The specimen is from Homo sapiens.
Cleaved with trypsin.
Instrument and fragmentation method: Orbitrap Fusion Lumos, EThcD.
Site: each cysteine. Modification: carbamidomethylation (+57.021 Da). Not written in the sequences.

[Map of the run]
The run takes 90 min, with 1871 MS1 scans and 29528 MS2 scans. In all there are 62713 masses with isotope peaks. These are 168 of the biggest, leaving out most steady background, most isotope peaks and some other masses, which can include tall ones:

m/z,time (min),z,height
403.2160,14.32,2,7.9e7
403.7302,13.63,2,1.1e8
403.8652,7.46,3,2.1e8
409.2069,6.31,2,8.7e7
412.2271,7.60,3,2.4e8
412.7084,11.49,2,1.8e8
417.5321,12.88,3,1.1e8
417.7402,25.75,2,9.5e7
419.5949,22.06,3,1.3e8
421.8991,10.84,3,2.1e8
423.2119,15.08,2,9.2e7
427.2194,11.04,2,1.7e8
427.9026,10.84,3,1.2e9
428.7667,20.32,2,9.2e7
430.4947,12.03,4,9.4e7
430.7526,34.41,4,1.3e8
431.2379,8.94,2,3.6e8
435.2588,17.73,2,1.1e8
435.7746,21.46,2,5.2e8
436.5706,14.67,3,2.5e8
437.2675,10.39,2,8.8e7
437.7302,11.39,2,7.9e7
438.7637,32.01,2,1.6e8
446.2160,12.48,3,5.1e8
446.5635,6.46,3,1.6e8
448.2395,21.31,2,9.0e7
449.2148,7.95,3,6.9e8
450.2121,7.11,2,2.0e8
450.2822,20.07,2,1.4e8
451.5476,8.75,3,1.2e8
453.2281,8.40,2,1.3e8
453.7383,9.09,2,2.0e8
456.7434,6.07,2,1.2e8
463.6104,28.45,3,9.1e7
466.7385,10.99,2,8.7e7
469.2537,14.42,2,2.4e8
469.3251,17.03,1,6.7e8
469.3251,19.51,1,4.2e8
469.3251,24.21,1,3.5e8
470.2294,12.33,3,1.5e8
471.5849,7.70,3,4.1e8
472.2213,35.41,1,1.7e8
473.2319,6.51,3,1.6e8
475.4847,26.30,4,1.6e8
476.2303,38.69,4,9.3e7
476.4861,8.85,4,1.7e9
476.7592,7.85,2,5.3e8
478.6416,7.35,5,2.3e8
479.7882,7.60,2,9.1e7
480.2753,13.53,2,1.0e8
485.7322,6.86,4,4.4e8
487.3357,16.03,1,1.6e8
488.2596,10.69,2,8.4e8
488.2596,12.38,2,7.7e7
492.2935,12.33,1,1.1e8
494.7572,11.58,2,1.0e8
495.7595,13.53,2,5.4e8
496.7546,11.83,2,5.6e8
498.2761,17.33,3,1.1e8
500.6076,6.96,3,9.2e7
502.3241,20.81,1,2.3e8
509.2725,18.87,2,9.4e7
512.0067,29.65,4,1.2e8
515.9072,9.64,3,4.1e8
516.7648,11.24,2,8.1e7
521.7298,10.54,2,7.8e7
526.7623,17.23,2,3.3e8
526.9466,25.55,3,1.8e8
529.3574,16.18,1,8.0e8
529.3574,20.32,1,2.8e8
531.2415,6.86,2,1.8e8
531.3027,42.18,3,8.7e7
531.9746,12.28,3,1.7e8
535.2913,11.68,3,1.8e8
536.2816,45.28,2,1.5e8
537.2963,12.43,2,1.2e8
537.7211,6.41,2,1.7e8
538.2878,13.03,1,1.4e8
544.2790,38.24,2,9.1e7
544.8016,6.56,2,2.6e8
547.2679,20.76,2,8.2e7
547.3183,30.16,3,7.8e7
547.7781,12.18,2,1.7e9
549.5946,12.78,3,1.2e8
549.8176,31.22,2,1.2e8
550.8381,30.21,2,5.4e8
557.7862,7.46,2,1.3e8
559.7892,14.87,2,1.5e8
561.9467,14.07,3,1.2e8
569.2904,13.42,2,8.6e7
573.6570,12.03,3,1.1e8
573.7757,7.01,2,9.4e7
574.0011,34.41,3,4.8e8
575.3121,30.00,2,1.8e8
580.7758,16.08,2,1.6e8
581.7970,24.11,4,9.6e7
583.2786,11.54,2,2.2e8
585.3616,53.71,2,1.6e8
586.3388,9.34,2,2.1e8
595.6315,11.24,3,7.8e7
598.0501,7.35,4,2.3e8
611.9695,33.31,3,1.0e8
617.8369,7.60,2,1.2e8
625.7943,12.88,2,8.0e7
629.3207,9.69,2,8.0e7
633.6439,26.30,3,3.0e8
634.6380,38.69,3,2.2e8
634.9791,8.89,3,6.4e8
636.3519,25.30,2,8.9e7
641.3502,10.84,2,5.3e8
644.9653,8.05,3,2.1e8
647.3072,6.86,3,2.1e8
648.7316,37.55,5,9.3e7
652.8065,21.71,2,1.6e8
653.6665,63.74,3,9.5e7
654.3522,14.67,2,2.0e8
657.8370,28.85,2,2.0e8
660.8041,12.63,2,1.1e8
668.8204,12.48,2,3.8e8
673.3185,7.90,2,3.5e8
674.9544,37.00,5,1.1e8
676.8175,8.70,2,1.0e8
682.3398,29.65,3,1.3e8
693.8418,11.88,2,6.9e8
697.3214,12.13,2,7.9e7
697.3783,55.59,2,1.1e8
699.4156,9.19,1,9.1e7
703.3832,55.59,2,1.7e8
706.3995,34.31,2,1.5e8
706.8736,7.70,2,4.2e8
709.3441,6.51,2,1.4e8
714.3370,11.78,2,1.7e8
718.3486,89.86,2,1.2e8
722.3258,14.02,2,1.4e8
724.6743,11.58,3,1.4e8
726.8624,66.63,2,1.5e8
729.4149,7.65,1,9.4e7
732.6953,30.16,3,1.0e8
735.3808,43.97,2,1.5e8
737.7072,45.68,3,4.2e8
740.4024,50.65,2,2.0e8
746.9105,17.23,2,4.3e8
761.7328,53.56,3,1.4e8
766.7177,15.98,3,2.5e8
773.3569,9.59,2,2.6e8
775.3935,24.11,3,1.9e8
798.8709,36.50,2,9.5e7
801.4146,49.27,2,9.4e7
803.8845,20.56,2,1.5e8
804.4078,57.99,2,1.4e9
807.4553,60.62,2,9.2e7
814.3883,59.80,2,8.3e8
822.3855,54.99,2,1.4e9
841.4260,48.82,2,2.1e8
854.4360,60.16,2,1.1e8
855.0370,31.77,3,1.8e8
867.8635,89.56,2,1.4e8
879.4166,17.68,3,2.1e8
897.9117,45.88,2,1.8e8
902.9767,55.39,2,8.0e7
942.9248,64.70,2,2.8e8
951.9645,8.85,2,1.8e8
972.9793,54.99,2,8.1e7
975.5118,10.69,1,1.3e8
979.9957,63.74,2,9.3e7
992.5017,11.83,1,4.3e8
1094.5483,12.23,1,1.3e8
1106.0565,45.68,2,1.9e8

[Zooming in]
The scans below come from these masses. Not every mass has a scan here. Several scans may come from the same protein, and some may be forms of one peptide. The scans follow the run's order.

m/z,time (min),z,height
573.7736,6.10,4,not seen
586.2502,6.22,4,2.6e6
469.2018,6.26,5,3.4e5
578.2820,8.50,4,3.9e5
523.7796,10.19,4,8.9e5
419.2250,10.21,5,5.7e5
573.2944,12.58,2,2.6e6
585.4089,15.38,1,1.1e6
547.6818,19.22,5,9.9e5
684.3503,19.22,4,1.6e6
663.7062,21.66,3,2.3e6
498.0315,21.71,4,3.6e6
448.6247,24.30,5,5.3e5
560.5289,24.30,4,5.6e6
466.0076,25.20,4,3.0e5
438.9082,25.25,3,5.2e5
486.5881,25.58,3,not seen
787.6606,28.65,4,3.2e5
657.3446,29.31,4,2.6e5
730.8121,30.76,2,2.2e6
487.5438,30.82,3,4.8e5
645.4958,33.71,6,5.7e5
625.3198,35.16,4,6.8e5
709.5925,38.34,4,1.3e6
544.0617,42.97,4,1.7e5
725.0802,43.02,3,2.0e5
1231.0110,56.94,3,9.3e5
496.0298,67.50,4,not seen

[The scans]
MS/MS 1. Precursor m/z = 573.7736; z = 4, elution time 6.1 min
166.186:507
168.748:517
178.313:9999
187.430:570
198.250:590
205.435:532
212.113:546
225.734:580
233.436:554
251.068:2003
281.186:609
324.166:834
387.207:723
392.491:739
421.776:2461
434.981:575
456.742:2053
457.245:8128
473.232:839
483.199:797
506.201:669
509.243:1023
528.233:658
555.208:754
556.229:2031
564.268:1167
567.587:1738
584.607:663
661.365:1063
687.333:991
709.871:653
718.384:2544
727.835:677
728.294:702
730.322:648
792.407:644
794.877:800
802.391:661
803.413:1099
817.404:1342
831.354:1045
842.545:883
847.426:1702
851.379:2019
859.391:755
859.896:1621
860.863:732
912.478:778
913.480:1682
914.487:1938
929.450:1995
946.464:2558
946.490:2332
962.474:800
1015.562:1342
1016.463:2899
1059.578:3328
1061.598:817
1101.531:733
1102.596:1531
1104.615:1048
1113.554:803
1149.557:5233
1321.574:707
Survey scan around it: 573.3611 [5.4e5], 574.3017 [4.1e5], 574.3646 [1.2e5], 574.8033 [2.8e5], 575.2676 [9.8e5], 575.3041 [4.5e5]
Identified fragments: none made
Proposed sequence: unidentified

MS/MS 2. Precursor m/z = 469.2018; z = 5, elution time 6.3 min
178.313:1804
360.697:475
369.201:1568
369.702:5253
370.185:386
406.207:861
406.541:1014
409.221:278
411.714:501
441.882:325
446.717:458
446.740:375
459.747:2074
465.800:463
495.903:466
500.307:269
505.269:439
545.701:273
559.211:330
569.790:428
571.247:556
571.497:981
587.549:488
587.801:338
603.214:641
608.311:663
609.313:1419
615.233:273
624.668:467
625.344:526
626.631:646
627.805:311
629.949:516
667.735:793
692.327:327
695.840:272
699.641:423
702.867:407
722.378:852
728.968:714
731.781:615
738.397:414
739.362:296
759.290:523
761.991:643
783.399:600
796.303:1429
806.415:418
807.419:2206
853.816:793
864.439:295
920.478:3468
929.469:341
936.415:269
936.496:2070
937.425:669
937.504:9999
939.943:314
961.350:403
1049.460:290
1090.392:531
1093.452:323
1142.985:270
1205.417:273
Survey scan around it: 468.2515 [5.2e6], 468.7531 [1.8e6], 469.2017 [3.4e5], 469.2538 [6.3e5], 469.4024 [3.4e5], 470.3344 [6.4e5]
Identified fragments: 495.903 y12+++; 629.949 y16+++; 500.307 z4; 505.269 z8++; 569.790 z9++ +E; 936.415 z16++; 559.211 c5; 759.290 c7 +AE; 961.350 c9 +DS; 1090.392 c10 +E; 545.701 c10++; 1205.417 c11 +D; 603.214 c11++; 667.735 c12++ +E; 731.781 c13++ +K; 796.303 c14++ +E; 853.816 c15++ +D; 615.233 c16+++ +H; 728.968 c19+++ +KNV; 465.800 prec-NH3^5
Proposed sequence: DDSHSAEDSEDEKEDHKNVR
Probability: 99%
Protein: Nuclear ubiquitous casein and cyclin-dependent kinase substrate 1 (NUCKS1, Q9H1E3)

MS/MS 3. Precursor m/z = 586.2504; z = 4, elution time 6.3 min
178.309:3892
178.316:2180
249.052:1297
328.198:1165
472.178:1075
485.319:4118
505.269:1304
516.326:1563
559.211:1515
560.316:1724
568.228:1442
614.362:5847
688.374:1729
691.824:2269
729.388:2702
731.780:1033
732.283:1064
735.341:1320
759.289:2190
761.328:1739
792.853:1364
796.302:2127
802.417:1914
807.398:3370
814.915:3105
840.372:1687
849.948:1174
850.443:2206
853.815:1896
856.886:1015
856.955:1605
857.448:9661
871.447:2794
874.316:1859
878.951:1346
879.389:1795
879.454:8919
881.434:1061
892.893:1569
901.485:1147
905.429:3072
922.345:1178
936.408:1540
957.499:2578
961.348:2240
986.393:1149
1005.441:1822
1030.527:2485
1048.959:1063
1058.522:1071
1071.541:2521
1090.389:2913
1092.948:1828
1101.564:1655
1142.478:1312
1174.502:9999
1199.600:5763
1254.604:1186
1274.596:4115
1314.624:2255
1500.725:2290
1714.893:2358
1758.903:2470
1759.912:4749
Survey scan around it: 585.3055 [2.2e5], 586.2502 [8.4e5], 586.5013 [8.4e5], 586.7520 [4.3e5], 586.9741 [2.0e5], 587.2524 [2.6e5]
Same neutral mass as scan 2, in a different charge state and at about the same time. Recurring here: scan 2's c7, c9, c10, c13++, c14++, c15++, z8++ and z16++.
Identified fragments: 516.326 y4; 881.434 z7; 505.269 z8++ +K; 691.824 z11++ +EDE; 735.341 z12++ +S; 792.853 z13++ +D; 892.893 z15++ +AE; 936.408 z16++ +S; 472.178 c4; 559.211 c5 +S; 759.289 c7 +AE; 874.316 c8 +D; 961.348 c9 +S; 1090.389 c10 +E; 731.780 c13++ +DEK; 796.302 c14++ +E; 853.815 c15++ +D; 922.345 c16++ +H; 986.393 c17++ +K; 1092.948 c19++ +NV; 1254.604 z10+H; 732.283 c13++ 13C
Proposed sequence: DDSHSAEDSEDEKEDHKNVR
Probability: 99%
Protein: Nuclear ubiquitous casein and cyclin-dependent kinase substrate 1 (NUCKS1, Q9H1E3)

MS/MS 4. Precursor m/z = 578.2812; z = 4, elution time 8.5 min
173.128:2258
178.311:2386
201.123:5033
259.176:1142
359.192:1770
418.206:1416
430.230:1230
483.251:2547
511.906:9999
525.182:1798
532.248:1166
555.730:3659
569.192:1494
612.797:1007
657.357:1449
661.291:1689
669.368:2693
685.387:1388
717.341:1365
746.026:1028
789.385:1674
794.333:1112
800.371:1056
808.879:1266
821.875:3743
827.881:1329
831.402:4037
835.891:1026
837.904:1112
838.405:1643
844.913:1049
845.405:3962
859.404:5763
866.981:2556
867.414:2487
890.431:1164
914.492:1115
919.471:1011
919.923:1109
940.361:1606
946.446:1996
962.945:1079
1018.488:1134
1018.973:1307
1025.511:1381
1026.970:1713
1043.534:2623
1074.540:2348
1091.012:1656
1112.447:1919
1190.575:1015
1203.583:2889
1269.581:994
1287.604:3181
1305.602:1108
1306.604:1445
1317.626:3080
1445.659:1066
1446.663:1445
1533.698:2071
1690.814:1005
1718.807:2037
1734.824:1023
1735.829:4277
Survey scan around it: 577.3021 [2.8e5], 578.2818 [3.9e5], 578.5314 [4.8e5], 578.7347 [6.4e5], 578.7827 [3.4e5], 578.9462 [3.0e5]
Identified fragments: 685.387 y6; 835.891 y14++; 669.368 z6; 827.881 z14++; 919.923 z16++ +SP; 1018.973 z18++ +TP; 359.192 b3 +EKT; 657.357 c6; 914.492 c8 +KE; 1043.534 c9 +E; 1287.604 c11 +DE; 821.875 c14++ +EPE; 1025.511 z9+H; 1269.581 z11+H
Proposed sequence: EKTPSPKEEDEEPESPPEKK
Probability: 85%
Protein: Nuclear ubiquitous casein and cyclin-dependent kinase substrate 1 (NUCKS1, Q9H1E3)

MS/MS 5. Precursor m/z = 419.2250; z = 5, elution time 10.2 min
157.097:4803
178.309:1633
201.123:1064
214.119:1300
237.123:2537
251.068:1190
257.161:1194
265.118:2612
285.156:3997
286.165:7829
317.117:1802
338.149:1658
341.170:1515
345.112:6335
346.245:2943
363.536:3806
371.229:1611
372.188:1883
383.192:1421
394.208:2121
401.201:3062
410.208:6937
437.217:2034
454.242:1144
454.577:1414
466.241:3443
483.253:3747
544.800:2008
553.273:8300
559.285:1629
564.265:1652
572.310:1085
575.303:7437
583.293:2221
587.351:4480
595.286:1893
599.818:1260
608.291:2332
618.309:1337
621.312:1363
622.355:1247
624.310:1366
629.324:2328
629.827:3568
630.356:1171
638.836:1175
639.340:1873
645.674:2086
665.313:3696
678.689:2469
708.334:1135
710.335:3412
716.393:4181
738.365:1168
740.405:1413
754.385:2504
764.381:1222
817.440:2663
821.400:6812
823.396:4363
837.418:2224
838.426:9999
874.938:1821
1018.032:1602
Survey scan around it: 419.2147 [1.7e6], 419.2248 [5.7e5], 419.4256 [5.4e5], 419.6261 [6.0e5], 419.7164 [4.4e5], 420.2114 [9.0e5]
Identified fragments: 564.265 z6; 638.836 z12++; 583.293 z17+++; 201.123 b2 +VT; 346.245 c3 +VTK; 587.351 c6 +SPG; 716.393 c7 +E; 817.440 c8 +T; 572.310 c17+++; 645.674 c19+++ +GY; 437.217 z4+H
Proposed sequence: VTKSPGETSKPRPFAGGGYR
Probability: 90%
Protein: NSFL1 cofactor p47 (NSFL1C, Q9UNZ2)
Likely interfering peptide: GVGASGSFR (2+), giving 157.097 b2; 214.119 b3; 285.156 b4; 372.188 b5; 466.241 y4; 553.273 y5; 624.310 y6

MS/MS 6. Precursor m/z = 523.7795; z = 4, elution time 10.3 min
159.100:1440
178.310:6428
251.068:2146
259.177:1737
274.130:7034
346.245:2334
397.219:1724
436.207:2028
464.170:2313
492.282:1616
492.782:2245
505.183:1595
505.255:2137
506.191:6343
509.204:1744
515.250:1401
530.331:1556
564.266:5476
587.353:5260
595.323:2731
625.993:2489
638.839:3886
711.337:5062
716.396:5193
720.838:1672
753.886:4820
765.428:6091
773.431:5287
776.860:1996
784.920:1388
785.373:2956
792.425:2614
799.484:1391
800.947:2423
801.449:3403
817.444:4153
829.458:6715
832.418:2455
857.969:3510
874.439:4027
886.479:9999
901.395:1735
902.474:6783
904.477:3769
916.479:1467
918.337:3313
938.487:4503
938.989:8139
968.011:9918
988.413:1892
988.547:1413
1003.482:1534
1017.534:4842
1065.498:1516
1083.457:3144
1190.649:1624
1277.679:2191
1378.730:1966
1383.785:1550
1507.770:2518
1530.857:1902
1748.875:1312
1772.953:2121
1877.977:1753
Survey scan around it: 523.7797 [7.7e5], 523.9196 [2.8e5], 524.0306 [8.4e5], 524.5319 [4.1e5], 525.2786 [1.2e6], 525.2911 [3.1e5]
The same neutral mass as scan 5, at another charge and at about the same time. The peaks in common include scan 5's c3, c6, c7, c8, z6 and z12++.
Identified fragments: 159.100 z1 +R; 436.207 z4 +GGY; 564.266 z6 +AG; 711.337 z7 +F; 595.323 z11++; 397.219 z11+++; 638.839 z12++ +S; 753.886 z14++ +ET; 874.439 z17++ +SPG; 938.487 z18++ +K; 625.993 z18+++; 346.245 c3 +VTK; 530.331 c5 +SP; 587.353 c6 +G; 716.396 c7 +E; 817.444 c8 +T; 904.477 c9 +S; 765.428 c14++; 800.947 c15++ +A; 829.458 c16++ +G; 857.969 c17++ +G; 886.479 c18++ +G; 968.011 c19++ +Y; 1190.649 z11+H; 1277.679 z12+H; 1378.730 z13+H; 1507.770 z14+H; 1748.875 z17+H; 801.449 c15++ 13C; 938.989 z18++ 13C
Proposed sequence: VTKSPGETSKPRPFAGGGYR
Probability: 99%
Protein: NSFL1 cofactor p47 (NSFL1C, Q9UNZ2)

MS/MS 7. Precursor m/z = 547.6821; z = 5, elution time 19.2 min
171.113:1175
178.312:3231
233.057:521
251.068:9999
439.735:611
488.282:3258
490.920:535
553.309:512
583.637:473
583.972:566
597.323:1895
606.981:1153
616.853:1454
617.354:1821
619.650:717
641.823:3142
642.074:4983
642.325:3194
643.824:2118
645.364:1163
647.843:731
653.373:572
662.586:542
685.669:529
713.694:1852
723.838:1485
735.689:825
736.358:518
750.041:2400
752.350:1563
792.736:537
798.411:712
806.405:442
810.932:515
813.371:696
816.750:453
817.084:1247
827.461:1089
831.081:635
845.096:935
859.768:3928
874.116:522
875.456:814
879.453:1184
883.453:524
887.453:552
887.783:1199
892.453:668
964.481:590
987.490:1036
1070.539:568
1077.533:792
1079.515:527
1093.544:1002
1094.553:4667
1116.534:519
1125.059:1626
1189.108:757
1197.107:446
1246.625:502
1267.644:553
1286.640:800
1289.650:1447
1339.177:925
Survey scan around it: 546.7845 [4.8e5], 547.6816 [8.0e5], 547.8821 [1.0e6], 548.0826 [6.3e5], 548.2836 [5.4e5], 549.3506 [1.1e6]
Identified fragments: 653.373 y12++; 642.325 y17+++; 597.323 z5; 879.453 z8 +NPA; 616.853 z11++ +KPK; 645.364 z12++ +G; 583.637 z16+++; 750.041 z20+++; 792.736 z21+++ +K; 831.081 z22+++ +D; 171.113 b2 +AV; 488.282 c5; 827.461 c8 +LPE; 987.490 c9 +C; 1116.534 c10 +E; 1286.640 c12 +AV; 643.824 c12++; 723.838 c13++ +C; 752.350 c14++ +G; 619.650 c17+++ +KPK; 713.694 c20+++ +NPA; 817.084 c23+++ +NPV; 859.768 c24+++ +Q; 583.972 z16+++ 13C; 617.354 z11++ 13C
Proposed sequence: AVGDKLPECEAVCGKPKNPANPVQR
Probability: 99%
Protein: Haptoglobin (HP, P00738) (or a close relative)

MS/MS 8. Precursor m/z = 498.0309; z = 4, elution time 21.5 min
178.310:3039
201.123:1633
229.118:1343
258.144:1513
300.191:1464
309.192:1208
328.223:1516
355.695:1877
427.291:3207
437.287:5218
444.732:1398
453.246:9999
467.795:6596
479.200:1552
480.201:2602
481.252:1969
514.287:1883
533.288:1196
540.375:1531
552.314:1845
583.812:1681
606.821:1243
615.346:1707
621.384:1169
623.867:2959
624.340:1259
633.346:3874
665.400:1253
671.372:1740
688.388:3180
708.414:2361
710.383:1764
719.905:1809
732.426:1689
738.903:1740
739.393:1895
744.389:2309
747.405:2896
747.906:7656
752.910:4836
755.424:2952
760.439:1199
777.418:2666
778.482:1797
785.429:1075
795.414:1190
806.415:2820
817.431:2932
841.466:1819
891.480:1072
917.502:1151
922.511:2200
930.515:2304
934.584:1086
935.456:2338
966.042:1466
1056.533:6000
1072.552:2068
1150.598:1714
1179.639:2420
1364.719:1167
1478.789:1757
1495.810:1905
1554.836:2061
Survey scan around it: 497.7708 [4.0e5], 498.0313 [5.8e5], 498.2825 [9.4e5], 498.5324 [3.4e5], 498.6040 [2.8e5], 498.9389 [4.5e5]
Identified fragments: 1072.552 y9; 671.372 y11++ +IR; 785.429 y13++ +DI; 615.346 z5; 744.389 z6 +E; 1056.533 z9 +QPS; 606.821 z10++ +R; 719.905 z12++ +II; 777.418 z13++ +D; 841.466 z14++ +K; 309.192 c2 +KY; 437.287 c3 +K; 552.314 c4 +D; 665.400 c5 +I; 778.482 c6 +I; 934.584 c7 +R; 467.795 c7++; 623.867 c10++ +QPS; 688.388 c11++ +E; 752.910 c12++ +E; 817.431 c13++ +E; 930.515 c15++ +II; 1554.836 z13+H
Proposed sequence: KYKDIIRQPSEEEIIK
Probability: 99%
Protein: Astrocytic phosphoprotein PEA-15 (PEA15, Q15121)

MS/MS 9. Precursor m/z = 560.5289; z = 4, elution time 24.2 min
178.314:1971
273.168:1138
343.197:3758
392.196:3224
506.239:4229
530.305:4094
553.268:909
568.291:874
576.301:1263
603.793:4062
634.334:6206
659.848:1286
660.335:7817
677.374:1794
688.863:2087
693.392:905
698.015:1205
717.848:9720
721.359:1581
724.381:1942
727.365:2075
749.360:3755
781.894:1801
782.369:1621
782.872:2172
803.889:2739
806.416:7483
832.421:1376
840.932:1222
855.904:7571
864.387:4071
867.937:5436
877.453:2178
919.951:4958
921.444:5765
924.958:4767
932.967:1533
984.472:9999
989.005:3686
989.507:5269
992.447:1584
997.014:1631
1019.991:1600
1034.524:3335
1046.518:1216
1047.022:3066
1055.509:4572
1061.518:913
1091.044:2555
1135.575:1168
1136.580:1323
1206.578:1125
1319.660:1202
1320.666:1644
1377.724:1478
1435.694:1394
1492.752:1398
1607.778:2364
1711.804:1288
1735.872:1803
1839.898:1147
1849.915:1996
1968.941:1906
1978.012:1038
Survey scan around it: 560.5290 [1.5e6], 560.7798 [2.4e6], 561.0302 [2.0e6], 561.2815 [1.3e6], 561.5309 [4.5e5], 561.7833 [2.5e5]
Identified fragments: 693.392 y6; 576.301 y10++; 932.967 y16++; 997.014 y17++ +K; 273.168 z3 +AAK; 530.305 z5 +KE; 677.374 z6 +F; 806.416 z7 +E; 921.444 z8 +D; 1034.524 z9 +L; 1135.575 z10 +T; 568.291 z10++; 688.863 z12++ +QI; 803.889 z14++ +DD; 867.937 z15++ +K; 924.958 z16++ +N; 989.005 z17++ +K; 1046.518 z18++ +D; 698.015 z18+++; 392.196 c3 +MDK; 506.239 c4 +N; 634.334 c5 +K; 749.360 c6 +D; 864.387 c7 +D; 992.447 c8 +Q; 553.268 c9++ +I; 1206.578 c10 +T; 603.793 c10++; 1319.660 c11 +L; 660.335 c11++; 717.848 c12++ +D; 782.369 c13++ +E; 855.904 c14++ +F; 919.951 c15++ +K; 984.472 c16++ +E; 1019.991 c17++ +A; 1055.509 c18++ +A; 1136.580 z10+H; 1377.724 z12+H; 1492.752 z13+H; 1607.778 z14+H; 1735.872 z15+H; 1849.915 z16+H; 1978.012 z17+H; 343.197 QIT internal; 782.872 c13++ 13C; 989.507 z17++ 13C; 1320.666 c11 13C
Proposed sequence: MDKNKDDQITLDEFKEAAK
Probability: 99%
Protein: Visinin-like protein 1 (VSNL1, P62760)

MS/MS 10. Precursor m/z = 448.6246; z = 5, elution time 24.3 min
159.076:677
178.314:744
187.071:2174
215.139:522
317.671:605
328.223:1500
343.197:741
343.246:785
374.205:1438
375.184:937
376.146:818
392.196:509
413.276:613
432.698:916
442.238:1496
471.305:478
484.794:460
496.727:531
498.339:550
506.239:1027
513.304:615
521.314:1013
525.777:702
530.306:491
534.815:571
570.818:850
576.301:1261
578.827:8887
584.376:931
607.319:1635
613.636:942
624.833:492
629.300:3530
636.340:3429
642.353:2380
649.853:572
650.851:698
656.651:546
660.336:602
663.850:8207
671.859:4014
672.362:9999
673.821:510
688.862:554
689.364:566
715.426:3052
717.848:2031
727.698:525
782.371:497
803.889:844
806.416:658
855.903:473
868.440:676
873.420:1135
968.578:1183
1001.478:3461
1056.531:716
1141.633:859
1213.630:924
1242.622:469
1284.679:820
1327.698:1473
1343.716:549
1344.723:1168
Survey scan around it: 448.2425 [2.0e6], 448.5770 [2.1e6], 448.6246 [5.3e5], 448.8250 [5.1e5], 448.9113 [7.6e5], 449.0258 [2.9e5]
Same neutral mass as scan 9, in a different charge state and at about the same time. Shared peaks include scan 9's c12++, c13++, c14++, y10++, z5, z7, z12++ and z14++.
Identified fragments: 525.777 y9++; 576.301 y10++ +T; 530.306 z5; 806.416 z7 +EF; 624.833 z11++; 688.862 z12++ +Q; 803.889 z14++ +DD; 392.196 c3 +MDK; 506.239 c4 +N; 317.671 c5++ +K; 375.184 c6++ +D; 432.698 c7++ +D; 496.727 c8++ +Q; 660.336 c11++ +ITL; 717.848 c12++ +D; 782.371 c13++ +E; 855.903 c14++ +F; 613.636 c15+++ +K; 656.651 c16+++ +E; 689.364 z12++ 13C
Proposed sequence: MDKNKDDQITLDEFKEAAK
Probability: 99%
Protein: Visinin-like protein 1 (VSNL1, P62760)

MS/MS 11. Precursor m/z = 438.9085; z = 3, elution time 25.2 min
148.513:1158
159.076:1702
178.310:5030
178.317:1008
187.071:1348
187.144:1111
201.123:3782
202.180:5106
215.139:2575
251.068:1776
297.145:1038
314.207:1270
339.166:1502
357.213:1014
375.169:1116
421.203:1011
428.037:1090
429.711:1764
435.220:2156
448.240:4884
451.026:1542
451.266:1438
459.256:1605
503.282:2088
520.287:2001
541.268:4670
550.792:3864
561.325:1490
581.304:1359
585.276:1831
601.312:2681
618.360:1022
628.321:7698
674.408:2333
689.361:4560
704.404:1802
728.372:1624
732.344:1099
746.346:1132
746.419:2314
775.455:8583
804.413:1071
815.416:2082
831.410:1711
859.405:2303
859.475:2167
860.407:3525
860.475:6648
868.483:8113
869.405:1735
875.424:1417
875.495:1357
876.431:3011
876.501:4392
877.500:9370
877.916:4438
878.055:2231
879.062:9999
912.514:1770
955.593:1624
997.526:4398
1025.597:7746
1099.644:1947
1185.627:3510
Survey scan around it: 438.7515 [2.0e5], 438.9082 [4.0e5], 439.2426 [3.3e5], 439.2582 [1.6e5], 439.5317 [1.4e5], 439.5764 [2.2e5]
Identified fragments: 550.792 y9++; 601.312 y10++ +T; 541.268 z4; 868.483 z7 +LIT; 997.526 z8 +E; 215.139 b2 +LT; 448.240 c4; 561.325 c5 +L; 674.408 c6 +I; 775.455 c7 +T; 912.514 c8 +H; 1025.597 c9 +I; 1185.627 c10 +C; 187.144 a2
Proposed sequence: LTSELITHICK
Probability: 99%
Protein: Interferon-induced GTP-binding protein Mx1 (MX1, P20591)

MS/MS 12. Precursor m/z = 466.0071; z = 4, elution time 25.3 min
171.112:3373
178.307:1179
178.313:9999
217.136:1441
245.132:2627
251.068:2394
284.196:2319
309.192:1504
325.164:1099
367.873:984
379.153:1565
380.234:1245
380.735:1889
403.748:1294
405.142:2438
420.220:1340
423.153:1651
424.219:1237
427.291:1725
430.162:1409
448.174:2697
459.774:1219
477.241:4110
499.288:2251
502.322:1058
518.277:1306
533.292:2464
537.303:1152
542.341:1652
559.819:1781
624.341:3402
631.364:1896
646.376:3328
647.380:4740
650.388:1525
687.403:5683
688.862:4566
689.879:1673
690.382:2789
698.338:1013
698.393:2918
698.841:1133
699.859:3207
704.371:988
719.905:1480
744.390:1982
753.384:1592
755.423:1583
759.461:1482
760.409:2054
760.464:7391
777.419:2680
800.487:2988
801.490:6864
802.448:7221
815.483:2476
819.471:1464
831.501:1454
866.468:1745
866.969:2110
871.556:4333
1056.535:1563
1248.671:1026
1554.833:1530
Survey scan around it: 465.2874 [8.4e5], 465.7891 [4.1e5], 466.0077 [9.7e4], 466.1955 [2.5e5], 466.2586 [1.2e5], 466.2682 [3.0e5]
Relative to scan 8, the neutral mass is about 128.10 Da lighter. The peaks in common include that scan's z6, z9, z12++ and z13++. Moved by the same mass, divided by the ion's charge: scan 8's c3 to 309.192 (c2 here), c4 to 424.219 (c3 here), c5 to 537.303 (c4 here), c6 to 650.388 (c5 here), c7++ to 403.748 (c6++ here).
Identified fragments: 502.322 y4; 631.364 y5 +E; 760.409 y6 +E; 744.390 z6; 1056.535 z9 +QPS; 719.905 z12++ +IIR; 777.419 z13++ +D; 367.873 b9+++; 309.192 c2 +YK; 424.219 c3 +D; 537.303 c4 +I; 650.388 c5 +I; 403.748 c6++ +R; 559.819 c9++ +QPS; 624.341 c10++ +E; 688.862 c11++ +E; 753.384 c12++ +E; 866.468 c14++ +II; 1554.833 z13+H; 866.969 c14++ 13C
Proposed sequence: YKDIIRQPSEEEIIK
Probability: 99%
Protein: Astrocytic phosphoprotein PEA-15 (PEA15, Q15121)

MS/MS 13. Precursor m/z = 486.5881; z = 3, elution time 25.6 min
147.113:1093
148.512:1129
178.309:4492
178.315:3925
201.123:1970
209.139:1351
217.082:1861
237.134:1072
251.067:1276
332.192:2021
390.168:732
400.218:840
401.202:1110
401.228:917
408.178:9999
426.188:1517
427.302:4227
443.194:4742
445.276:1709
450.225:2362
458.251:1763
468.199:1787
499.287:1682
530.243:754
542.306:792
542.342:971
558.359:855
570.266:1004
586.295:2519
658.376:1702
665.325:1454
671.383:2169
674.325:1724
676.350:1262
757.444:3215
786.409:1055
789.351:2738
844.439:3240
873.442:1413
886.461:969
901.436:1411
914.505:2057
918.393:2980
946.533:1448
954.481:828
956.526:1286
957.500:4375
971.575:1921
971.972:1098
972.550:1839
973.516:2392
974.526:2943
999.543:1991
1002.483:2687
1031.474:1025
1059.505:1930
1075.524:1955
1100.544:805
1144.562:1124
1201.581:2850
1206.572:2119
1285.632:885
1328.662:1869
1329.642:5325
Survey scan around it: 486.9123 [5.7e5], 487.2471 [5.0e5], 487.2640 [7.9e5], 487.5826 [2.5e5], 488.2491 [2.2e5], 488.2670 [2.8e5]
Identified fragments: 147.113 y1 +K; 676.350 y6; 1002.483 z10; 886.461 c10; 999.543 c11 +L; 1328.662 c14 +EEA; 201.123 y2-NH3; 665.325 b8-H2O
Proposed sequence: ATVPAGEGVSLEEAK
Probability: 90%
Protein: Amphiphysin (AMPH, P49418)

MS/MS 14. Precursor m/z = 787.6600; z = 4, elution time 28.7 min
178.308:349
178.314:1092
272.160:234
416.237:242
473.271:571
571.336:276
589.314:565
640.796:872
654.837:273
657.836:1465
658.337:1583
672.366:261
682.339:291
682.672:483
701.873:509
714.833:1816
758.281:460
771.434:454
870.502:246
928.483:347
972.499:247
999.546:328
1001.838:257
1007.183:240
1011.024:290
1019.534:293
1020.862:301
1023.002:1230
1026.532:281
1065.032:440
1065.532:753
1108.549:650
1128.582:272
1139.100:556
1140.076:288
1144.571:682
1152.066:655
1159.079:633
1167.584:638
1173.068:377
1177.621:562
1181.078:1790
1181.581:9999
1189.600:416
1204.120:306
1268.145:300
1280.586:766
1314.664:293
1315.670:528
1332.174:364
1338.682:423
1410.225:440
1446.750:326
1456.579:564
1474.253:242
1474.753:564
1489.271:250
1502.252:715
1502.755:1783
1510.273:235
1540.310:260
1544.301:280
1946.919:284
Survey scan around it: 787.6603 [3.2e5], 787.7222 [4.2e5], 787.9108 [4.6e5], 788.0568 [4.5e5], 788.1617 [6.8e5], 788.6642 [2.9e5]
Identified fragments: 1510.273 y26++; 1007.183 y26+++; 654.837 z11++; 1011.024 z17++; 1140.076 z19++ +EE; 1189.600 z20++ +V; 1502.252 z26++; 1001.838 z26+++; 1338.682 b12; 473.271 c4; 672.366 c6 +QA; 771.434 c7 +V; 870.502 c8 +V; 999.546 c9 +E; 1128.582 c10 +E; 1139.100 c20++; 1268.145 c22++ +EE; 1332.174 c23++ +Q; 1410.225 c24++ +R; 1474.253 c25++ +Q; 1177.621 y10-H2O; 589.314 y10-H2O++; 1314.664 b23-H2O++; 1474.753 c25++ 13C; 1502.755 z26++ 13C
Proposed sequence: KEPTQAVVEEQVLDKEEPLPEEQRQAK
Probability: 99%
Protein: Band 4.1-like protein 2 (EPB41L2, O43491)

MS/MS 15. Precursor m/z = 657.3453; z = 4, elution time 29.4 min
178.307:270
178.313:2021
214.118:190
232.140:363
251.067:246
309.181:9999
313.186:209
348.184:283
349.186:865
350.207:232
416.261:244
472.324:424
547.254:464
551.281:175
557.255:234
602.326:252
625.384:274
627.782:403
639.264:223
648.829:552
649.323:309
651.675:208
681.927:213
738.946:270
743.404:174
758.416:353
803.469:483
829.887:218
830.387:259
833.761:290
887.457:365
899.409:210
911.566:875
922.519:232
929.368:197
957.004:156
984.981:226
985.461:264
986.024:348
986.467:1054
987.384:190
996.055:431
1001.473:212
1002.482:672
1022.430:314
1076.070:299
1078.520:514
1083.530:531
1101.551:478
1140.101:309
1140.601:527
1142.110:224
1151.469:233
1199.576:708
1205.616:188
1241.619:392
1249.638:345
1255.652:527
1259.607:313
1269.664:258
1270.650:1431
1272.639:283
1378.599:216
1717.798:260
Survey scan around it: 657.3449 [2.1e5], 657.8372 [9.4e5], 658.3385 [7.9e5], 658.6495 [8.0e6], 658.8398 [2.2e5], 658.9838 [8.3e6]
Identified fragments: 1249.638 y23++; 1022.430 z9; 1151.469 z10 +E; 1378.599 z12 +LN; 1078.520 z20++; 1241.619 z23++ +TPK; 472.324 c4; 911.566 c9; 625.384 c12++ +QPI; 681.927 c13++ +L; 738.946 c14++ +N; 803.469 c15++ +E; 922.519 c17++ +HT; 996.055 c18++ +F; 1076.070 c19++ +C; 1140.101 c21++ +AG; 1205.616 c22++ +M; 1717.798 z15+H; 1140.601 c21++ 13C
Proposed sequence: KTPKSPVGVQPILNEHTFCAGMSK
Probability: 99%
Protein: Haptoglobin (HP, P00738)
Likely interfering peptide: VNVDEVGGEALGR (2+), giving 214.118 b2; 232.140 y2; 313.186 b3; 416.261 y4; 557.255 b5; 602.326 y6; 758.416 y8; 887.457 y9; 899.409 b9; 1002.482 y10; 1083.530 b11; 1101.551 y11

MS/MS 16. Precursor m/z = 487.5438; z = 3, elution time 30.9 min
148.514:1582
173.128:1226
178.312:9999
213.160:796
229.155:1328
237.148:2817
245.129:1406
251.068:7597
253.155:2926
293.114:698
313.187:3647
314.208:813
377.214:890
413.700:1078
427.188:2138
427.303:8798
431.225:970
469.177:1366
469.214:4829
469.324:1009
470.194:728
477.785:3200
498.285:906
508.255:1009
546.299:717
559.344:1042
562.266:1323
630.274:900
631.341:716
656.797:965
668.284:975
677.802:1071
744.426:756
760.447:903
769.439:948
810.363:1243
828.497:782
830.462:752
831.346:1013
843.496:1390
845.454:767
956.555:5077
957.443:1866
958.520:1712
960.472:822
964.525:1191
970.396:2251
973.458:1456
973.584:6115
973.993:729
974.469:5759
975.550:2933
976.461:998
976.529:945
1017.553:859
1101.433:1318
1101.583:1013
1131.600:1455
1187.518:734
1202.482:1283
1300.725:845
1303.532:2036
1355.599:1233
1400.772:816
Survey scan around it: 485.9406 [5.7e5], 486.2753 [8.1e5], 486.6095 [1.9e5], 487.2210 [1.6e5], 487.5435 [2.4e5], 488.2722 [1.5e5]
Identified fragments: 377.214 y3 +TTR; 508.255 y4 +M; 668.284 y5 +C; 831.346 y6 +Y; 1187.518 z10; 630.274 b6; 810.363 c7; 970.396 c8 +C; 1101.433 c9 +M; 1202.482 c10 +T; 1303.532 c11 +T
Proposed sequence: CPAMVAYCMTTR
Probability: 90%
Protein: Ly-6/neurotoxin-like protein 1 (LYNX1, P0DP58)

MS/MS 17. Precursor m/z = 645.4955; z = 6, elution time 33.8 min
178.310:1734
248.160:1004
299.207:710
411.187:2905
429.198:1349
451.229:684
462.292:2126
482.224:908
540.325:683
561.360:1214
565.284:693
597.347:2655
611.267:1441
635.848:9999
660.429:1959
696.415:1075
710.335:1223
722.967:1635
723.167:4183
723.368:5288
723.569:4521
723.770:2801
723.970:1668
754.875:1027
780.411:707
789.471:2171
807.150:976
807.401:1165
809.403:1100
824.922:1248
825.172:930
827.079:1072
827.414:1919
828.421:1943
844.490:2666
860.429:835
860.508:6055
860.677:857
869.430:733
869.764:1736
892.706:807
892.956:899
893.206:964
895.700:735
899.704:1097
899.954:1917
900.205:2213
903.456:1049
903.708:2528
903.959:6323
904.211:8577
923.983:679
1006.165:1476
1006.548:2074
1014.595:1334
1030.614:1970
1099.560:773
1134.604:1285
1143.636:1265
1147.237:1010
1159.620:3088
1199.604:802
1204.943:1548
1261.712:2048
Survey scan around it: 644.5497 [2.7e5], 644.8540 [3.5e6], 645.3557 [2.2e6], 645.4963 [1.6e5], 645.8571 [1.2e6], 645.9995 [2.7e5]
Identified fragments: none made
Proposed sequence: unknown
Several fragments fit a peptide of similar m/z: EEAVAEVVTITK (2+), giving 248.160 y2; 429.198 b4; 462.292 y4; 561.360 y5; 660.429 y6; 789.471 y7; 827.414 b8; 860.508 y8; 1030.614 y10

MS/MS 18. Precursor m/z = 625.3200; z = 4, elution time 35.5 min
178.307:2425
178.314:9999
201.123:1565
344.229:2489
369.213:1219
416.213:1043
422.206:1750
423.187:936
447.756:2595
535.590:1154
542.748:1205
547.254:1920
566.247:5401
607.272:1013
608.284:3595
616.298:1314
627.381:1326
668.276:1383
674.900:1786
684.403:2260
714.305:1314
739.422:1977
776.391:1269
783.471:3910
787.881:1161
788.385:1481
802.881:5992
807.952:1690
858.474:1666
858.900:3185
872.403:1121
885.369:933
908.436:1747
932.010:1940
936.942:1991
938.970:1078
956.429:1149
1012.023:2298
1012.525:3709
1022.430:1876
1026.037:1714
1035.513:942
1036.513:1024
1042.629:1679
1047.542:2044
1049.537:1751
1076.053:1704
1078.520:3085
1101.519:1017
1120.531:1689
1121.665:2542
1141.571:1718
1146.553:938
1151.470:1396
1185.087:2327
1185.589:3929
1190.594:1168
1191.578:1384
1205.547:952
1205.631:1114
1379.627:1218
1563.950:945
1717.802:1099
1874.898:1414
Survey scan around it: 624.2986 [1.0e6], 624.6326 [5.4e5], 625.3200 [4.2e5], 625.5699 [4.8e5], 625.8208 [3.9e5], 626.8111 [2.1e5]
Relative to scan 15, this peptide measures about 128.10 Da lighter. Recurring here: scan 15's z9, z10 and z20++. Shifted by that mass, divided by the ion's charge: scan 15's c4 to 344.229 (c3 here), c9 to 783.471 (c8 here), c14++ to 674.900 (c13++ here), c15++ to 739.422 (c14++ here), c17++ to 858.474 (c16++ here).
Identified fragments: 422.206 y4; 802.881 y14++; 535.590 y14+++; 885.369 z8; 1022.430 z9 +H; 1151.470 z10 +E; 858.900 z15++; 908.436 z16++ +V; 936.942 z17++ +G; 1078.520 z20++ +SPV; 447.756 b9++; 344.229 c3 +TPK; 627.381 c6 +SPV; 684.403 c7 +G; 783.471 c8 +V; 1121.665 c11 +QPI; 674.900 c13++ +LN; 739.422 c14++ +E; 807.952 c15++ +H; 858.474 c16++ +T; 932.010 c17++ +F; 1012.023 c18++ +C; 1047.542 c19++ +A; 1076.053 c20++ +G; 1141.571 c21++ +M; 1185.087 c22++ +S; 1190.594 y22-NH3++; 1717.802 z15+H; 1012.525 c18++ 13C; 1185.589 c22++ 13C
Proposed sequence: TPKSPVGVQPILNEHTFCAGMSK
Probability: 99%
Protein: Haptoglobin (HP, P00738)

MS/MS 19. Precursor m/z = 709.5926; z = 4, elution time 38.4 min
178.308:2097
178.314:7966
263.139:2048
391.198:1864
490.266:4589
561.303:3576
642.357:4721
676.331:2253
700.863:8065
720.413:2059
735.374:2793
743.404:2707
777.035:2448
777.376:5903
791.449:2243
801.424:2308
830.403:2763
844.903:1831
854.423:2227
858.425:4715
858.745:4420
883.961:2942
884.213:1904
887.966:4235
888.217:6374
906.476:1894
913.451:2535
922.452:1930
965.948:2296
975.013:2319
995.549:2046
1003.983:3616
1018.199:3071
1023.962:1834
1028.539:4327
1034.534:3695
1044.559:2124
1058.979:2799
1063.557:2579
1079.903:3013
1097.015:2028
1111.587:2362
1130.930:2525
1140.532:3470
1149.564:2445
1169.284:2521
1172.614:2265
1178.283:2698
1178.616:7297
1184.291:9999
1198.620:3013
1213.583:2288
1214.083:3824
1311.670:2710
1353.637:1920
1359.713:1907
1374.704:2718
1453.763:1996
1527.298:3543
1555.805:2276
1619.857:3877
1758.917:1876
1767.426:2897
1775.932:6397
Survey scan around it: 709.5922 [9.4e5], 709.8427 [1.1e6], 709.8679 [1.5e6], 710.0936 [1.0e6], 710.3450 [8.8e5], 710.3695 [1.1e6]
Identified fragments: 777.035 y20+++; 830.403 z8; 965.948 z16++; 1058.979 z18++ +AD; 1213.583 z21++ +LPV; 263.139 b2 +YV; 720.413 c6; 791.449 c7 +A; 906.476 c8 +D; 1034.534 c9 +Q; 1149.564 c10 +D; 922.452 c15++; 1003.983 c16++ +Y; 1097.015 c18++ +EG; 1140.532 c19++ +S; 1353.637 c23++; 1214.083 z21++ 13C
Proposed sequence: YVMLPVADQDQCIRHYEGSTVPEK
Probability: 99%
Protein: Haptoglobin (HP, P00738)
Likely interfering peptide: GFSVVADTPELQR (2+), giving 391.198 b4; 490.266 b5; 561.303 b6; 642.357 y5; 676.331 b7; 743.404 y6; 777.376 b8; 1028.539 y9

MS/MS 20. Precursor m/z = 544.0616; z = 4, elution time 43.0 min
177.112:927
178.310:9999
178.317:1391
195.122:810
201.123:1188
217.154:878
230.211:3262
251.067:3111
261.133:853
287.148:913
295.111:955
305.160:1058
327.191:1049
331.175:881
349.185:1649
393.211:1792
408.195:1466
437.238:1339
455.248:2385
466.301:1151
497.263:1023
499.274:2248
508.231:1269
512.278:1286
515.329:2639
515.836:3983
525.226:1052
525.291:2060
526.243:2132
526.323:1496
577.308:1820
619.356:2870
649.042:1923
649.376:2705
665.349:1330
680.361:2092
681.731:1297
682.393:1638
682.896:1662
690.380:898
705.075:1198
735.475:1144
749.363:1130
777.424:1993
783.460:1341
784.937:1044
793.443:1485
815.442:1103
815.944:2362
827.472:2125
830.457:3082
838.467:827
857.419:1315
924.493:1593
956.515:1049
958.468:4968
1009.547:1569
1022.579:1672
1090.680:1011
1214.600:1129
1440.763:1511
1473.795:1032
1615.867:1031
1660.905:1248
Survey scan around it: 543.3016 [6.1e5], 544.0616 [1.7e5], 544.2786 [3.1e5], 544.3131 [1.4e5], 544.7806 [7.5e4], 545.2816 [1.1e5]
Identified fragments: 682.393 y12++; 838.467 y15++ +QPS; 649.042 y17+++ +IR; 830.457 z15++; 515.329 c4; 827.472 c7 +QPS; 956.515 c8 +E; 1214.600 c10 +EE; 1440.763 c12 +II; 784.937 c13++ +K; 1022.579 c18++; 735.475 z7+H; 1090.680 z10+H; 1660.905 z15+H; 201.123 a2; 649.376 y17+++ 13C; 682.896 y12++ 13C
Proposed sequence: DIIRQPSEEEIIKLAPPPK
Probability: 90%
Protein: Astrocytic phosphoprotein PEA-15 (PEA15, Q15121)

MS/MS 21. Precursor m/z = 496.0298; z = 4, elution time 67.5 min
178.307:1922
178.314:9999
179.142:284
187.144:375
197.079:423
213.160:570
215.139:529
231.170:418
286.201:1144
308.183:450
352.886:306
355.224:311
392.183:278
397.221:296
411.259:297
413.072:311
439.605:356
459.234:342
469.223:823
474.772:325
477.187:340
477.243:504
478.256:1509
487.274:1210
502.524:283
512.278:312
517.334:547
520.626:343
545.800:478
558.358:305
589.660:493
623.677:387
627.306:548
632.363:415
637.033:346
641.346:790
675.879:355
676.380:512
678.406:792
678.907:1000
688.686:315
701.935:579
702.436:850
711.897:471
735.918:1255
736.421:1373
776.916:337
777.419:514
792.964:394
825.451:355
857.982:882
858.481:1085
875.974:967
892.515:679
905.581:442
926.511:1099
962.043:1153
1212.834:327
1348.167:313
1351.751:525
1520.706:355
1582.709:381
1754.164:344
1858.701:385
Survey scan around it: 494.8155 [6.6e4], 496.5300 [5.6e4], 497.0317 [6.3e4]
Identified fragments: 776.916 y13++; 589.660 y15+++ +TL; 512.278 z4; 627.306 z5 +D; 545.800 z9++; 675.879 z11++ +LF; 825.451 z14++ +LAD; 875.974 z15++ +T; 215.139 b2 +LT; 517.334 c5; 632.363 c6 +D; 892.515 c8 +LF; 678.406 c12++; 735.918 c13++ +D; 857.982 c15++ +LM; 926.511 c16++ +H; 1351.751 z11+H; 411.259 b4-H2O; 187.144 a2; 676.380 z11++ 13C; 678.907 c12++ 13C; 736.421 c13++ 13C; 777.419 y13++ 13C; 858.481 c15++ 13C
Proposed sequence: LTTLADLFRPPIDLMHK
Probability: 99%
Protein: UBX domain-containing protein 7 (UBXN7, O94888)

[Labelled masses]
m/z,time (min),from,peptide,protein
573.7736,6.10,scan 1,no label,-
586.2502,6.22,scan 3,DDSHSAEDSEDEKEDHKNVR,NUCKS1
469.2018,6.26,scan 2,DDSHSAEDSEDEKEDHKNVR,NUCKS1
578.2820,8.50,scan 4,EKTPSPKEEDEEPESPPEKK,NUCKS1
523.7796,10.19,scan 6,VTKSPGETSKPRPFAGGGYR,NSFL1C
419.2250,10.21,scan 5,VTKSPGETSKPRPFAGGGYR,NSFL1C
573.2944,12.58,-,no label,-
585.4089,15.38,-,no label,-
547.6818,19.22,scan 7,AVGDKLPECEAVCGKPKNPANPVQR,HP (or a close relative)
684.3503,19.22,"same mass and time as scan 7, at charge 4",AVGDKLPECEAVCGKPKNPANPVQR,HP (or a close relative)
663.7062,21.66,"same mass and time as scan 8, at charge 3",KYKDIIRQPSEEEIIK,PEA15
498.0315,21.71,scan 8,KYKDIIRQPSEEEIIK,PEA15
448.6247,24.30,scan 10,MDKNKDDQITLDEFKEAAK,VSNL1
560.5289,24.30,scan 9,MDKNKDDQITLDEFKEAAK,VSNL1
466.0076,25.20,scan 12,YKDIIRQPSEEEIIK,PEA15
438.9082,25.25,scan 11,LTSELITHICK,MX1
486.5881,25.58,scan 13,ATVPAGEGVSLEEAK,AMPH
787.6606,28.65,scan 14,KEPTQAVVEEQVLDKEEPLPEEQRQAK,EPB41L2
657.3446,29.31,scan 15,KTPKSPVGVQPILNEHTFCAGMSK,HP
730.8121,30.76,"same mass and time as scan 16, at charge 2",CPAMVAYCMTTR,LYNX1
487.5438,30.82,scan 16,CPAMVAYCMTTR,LYNX1
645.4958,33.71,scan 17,no label,-
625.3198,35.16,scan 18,TPKSPVGVQPILNEHTFCAGMSK,HP
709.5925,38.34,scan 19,YVMLPVADQDQCIRHYEGSTVPEK,HP
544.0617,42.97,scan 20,DIIRQPSEEEIIKLAPPPK,PEA15
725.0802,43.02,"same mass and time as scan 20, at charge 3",DIIRQPSEEEIIKLAPPPK,PEA15
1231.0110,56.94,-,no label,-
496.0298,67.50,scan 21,LTTLADLFRPPIDLMHK,UBXN7

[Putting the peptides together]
- Scans 2, 3 and 4: 2 peptides of Nuclear ubiquitous casein and cyclin-dependent kinase substrate 1 (NUCKS1, Q9H1E3). These scans cover residues 71-90 and 200-219 of its 243 residues.
- Scans 7, 15, 18 and 19: 4 peptides of Haptoglobin (HP, P00738). These scans cover residues 137-161 and 298-345 of its 406 residues. 1 of the peptides could also come from a close relative.
- Scans 8, 12 and 20: 3 peptides of Astrocytic phosphoprotein PEA-15 (PEA15, Q15121). These scans cover residues 107-128 of its 130 residues.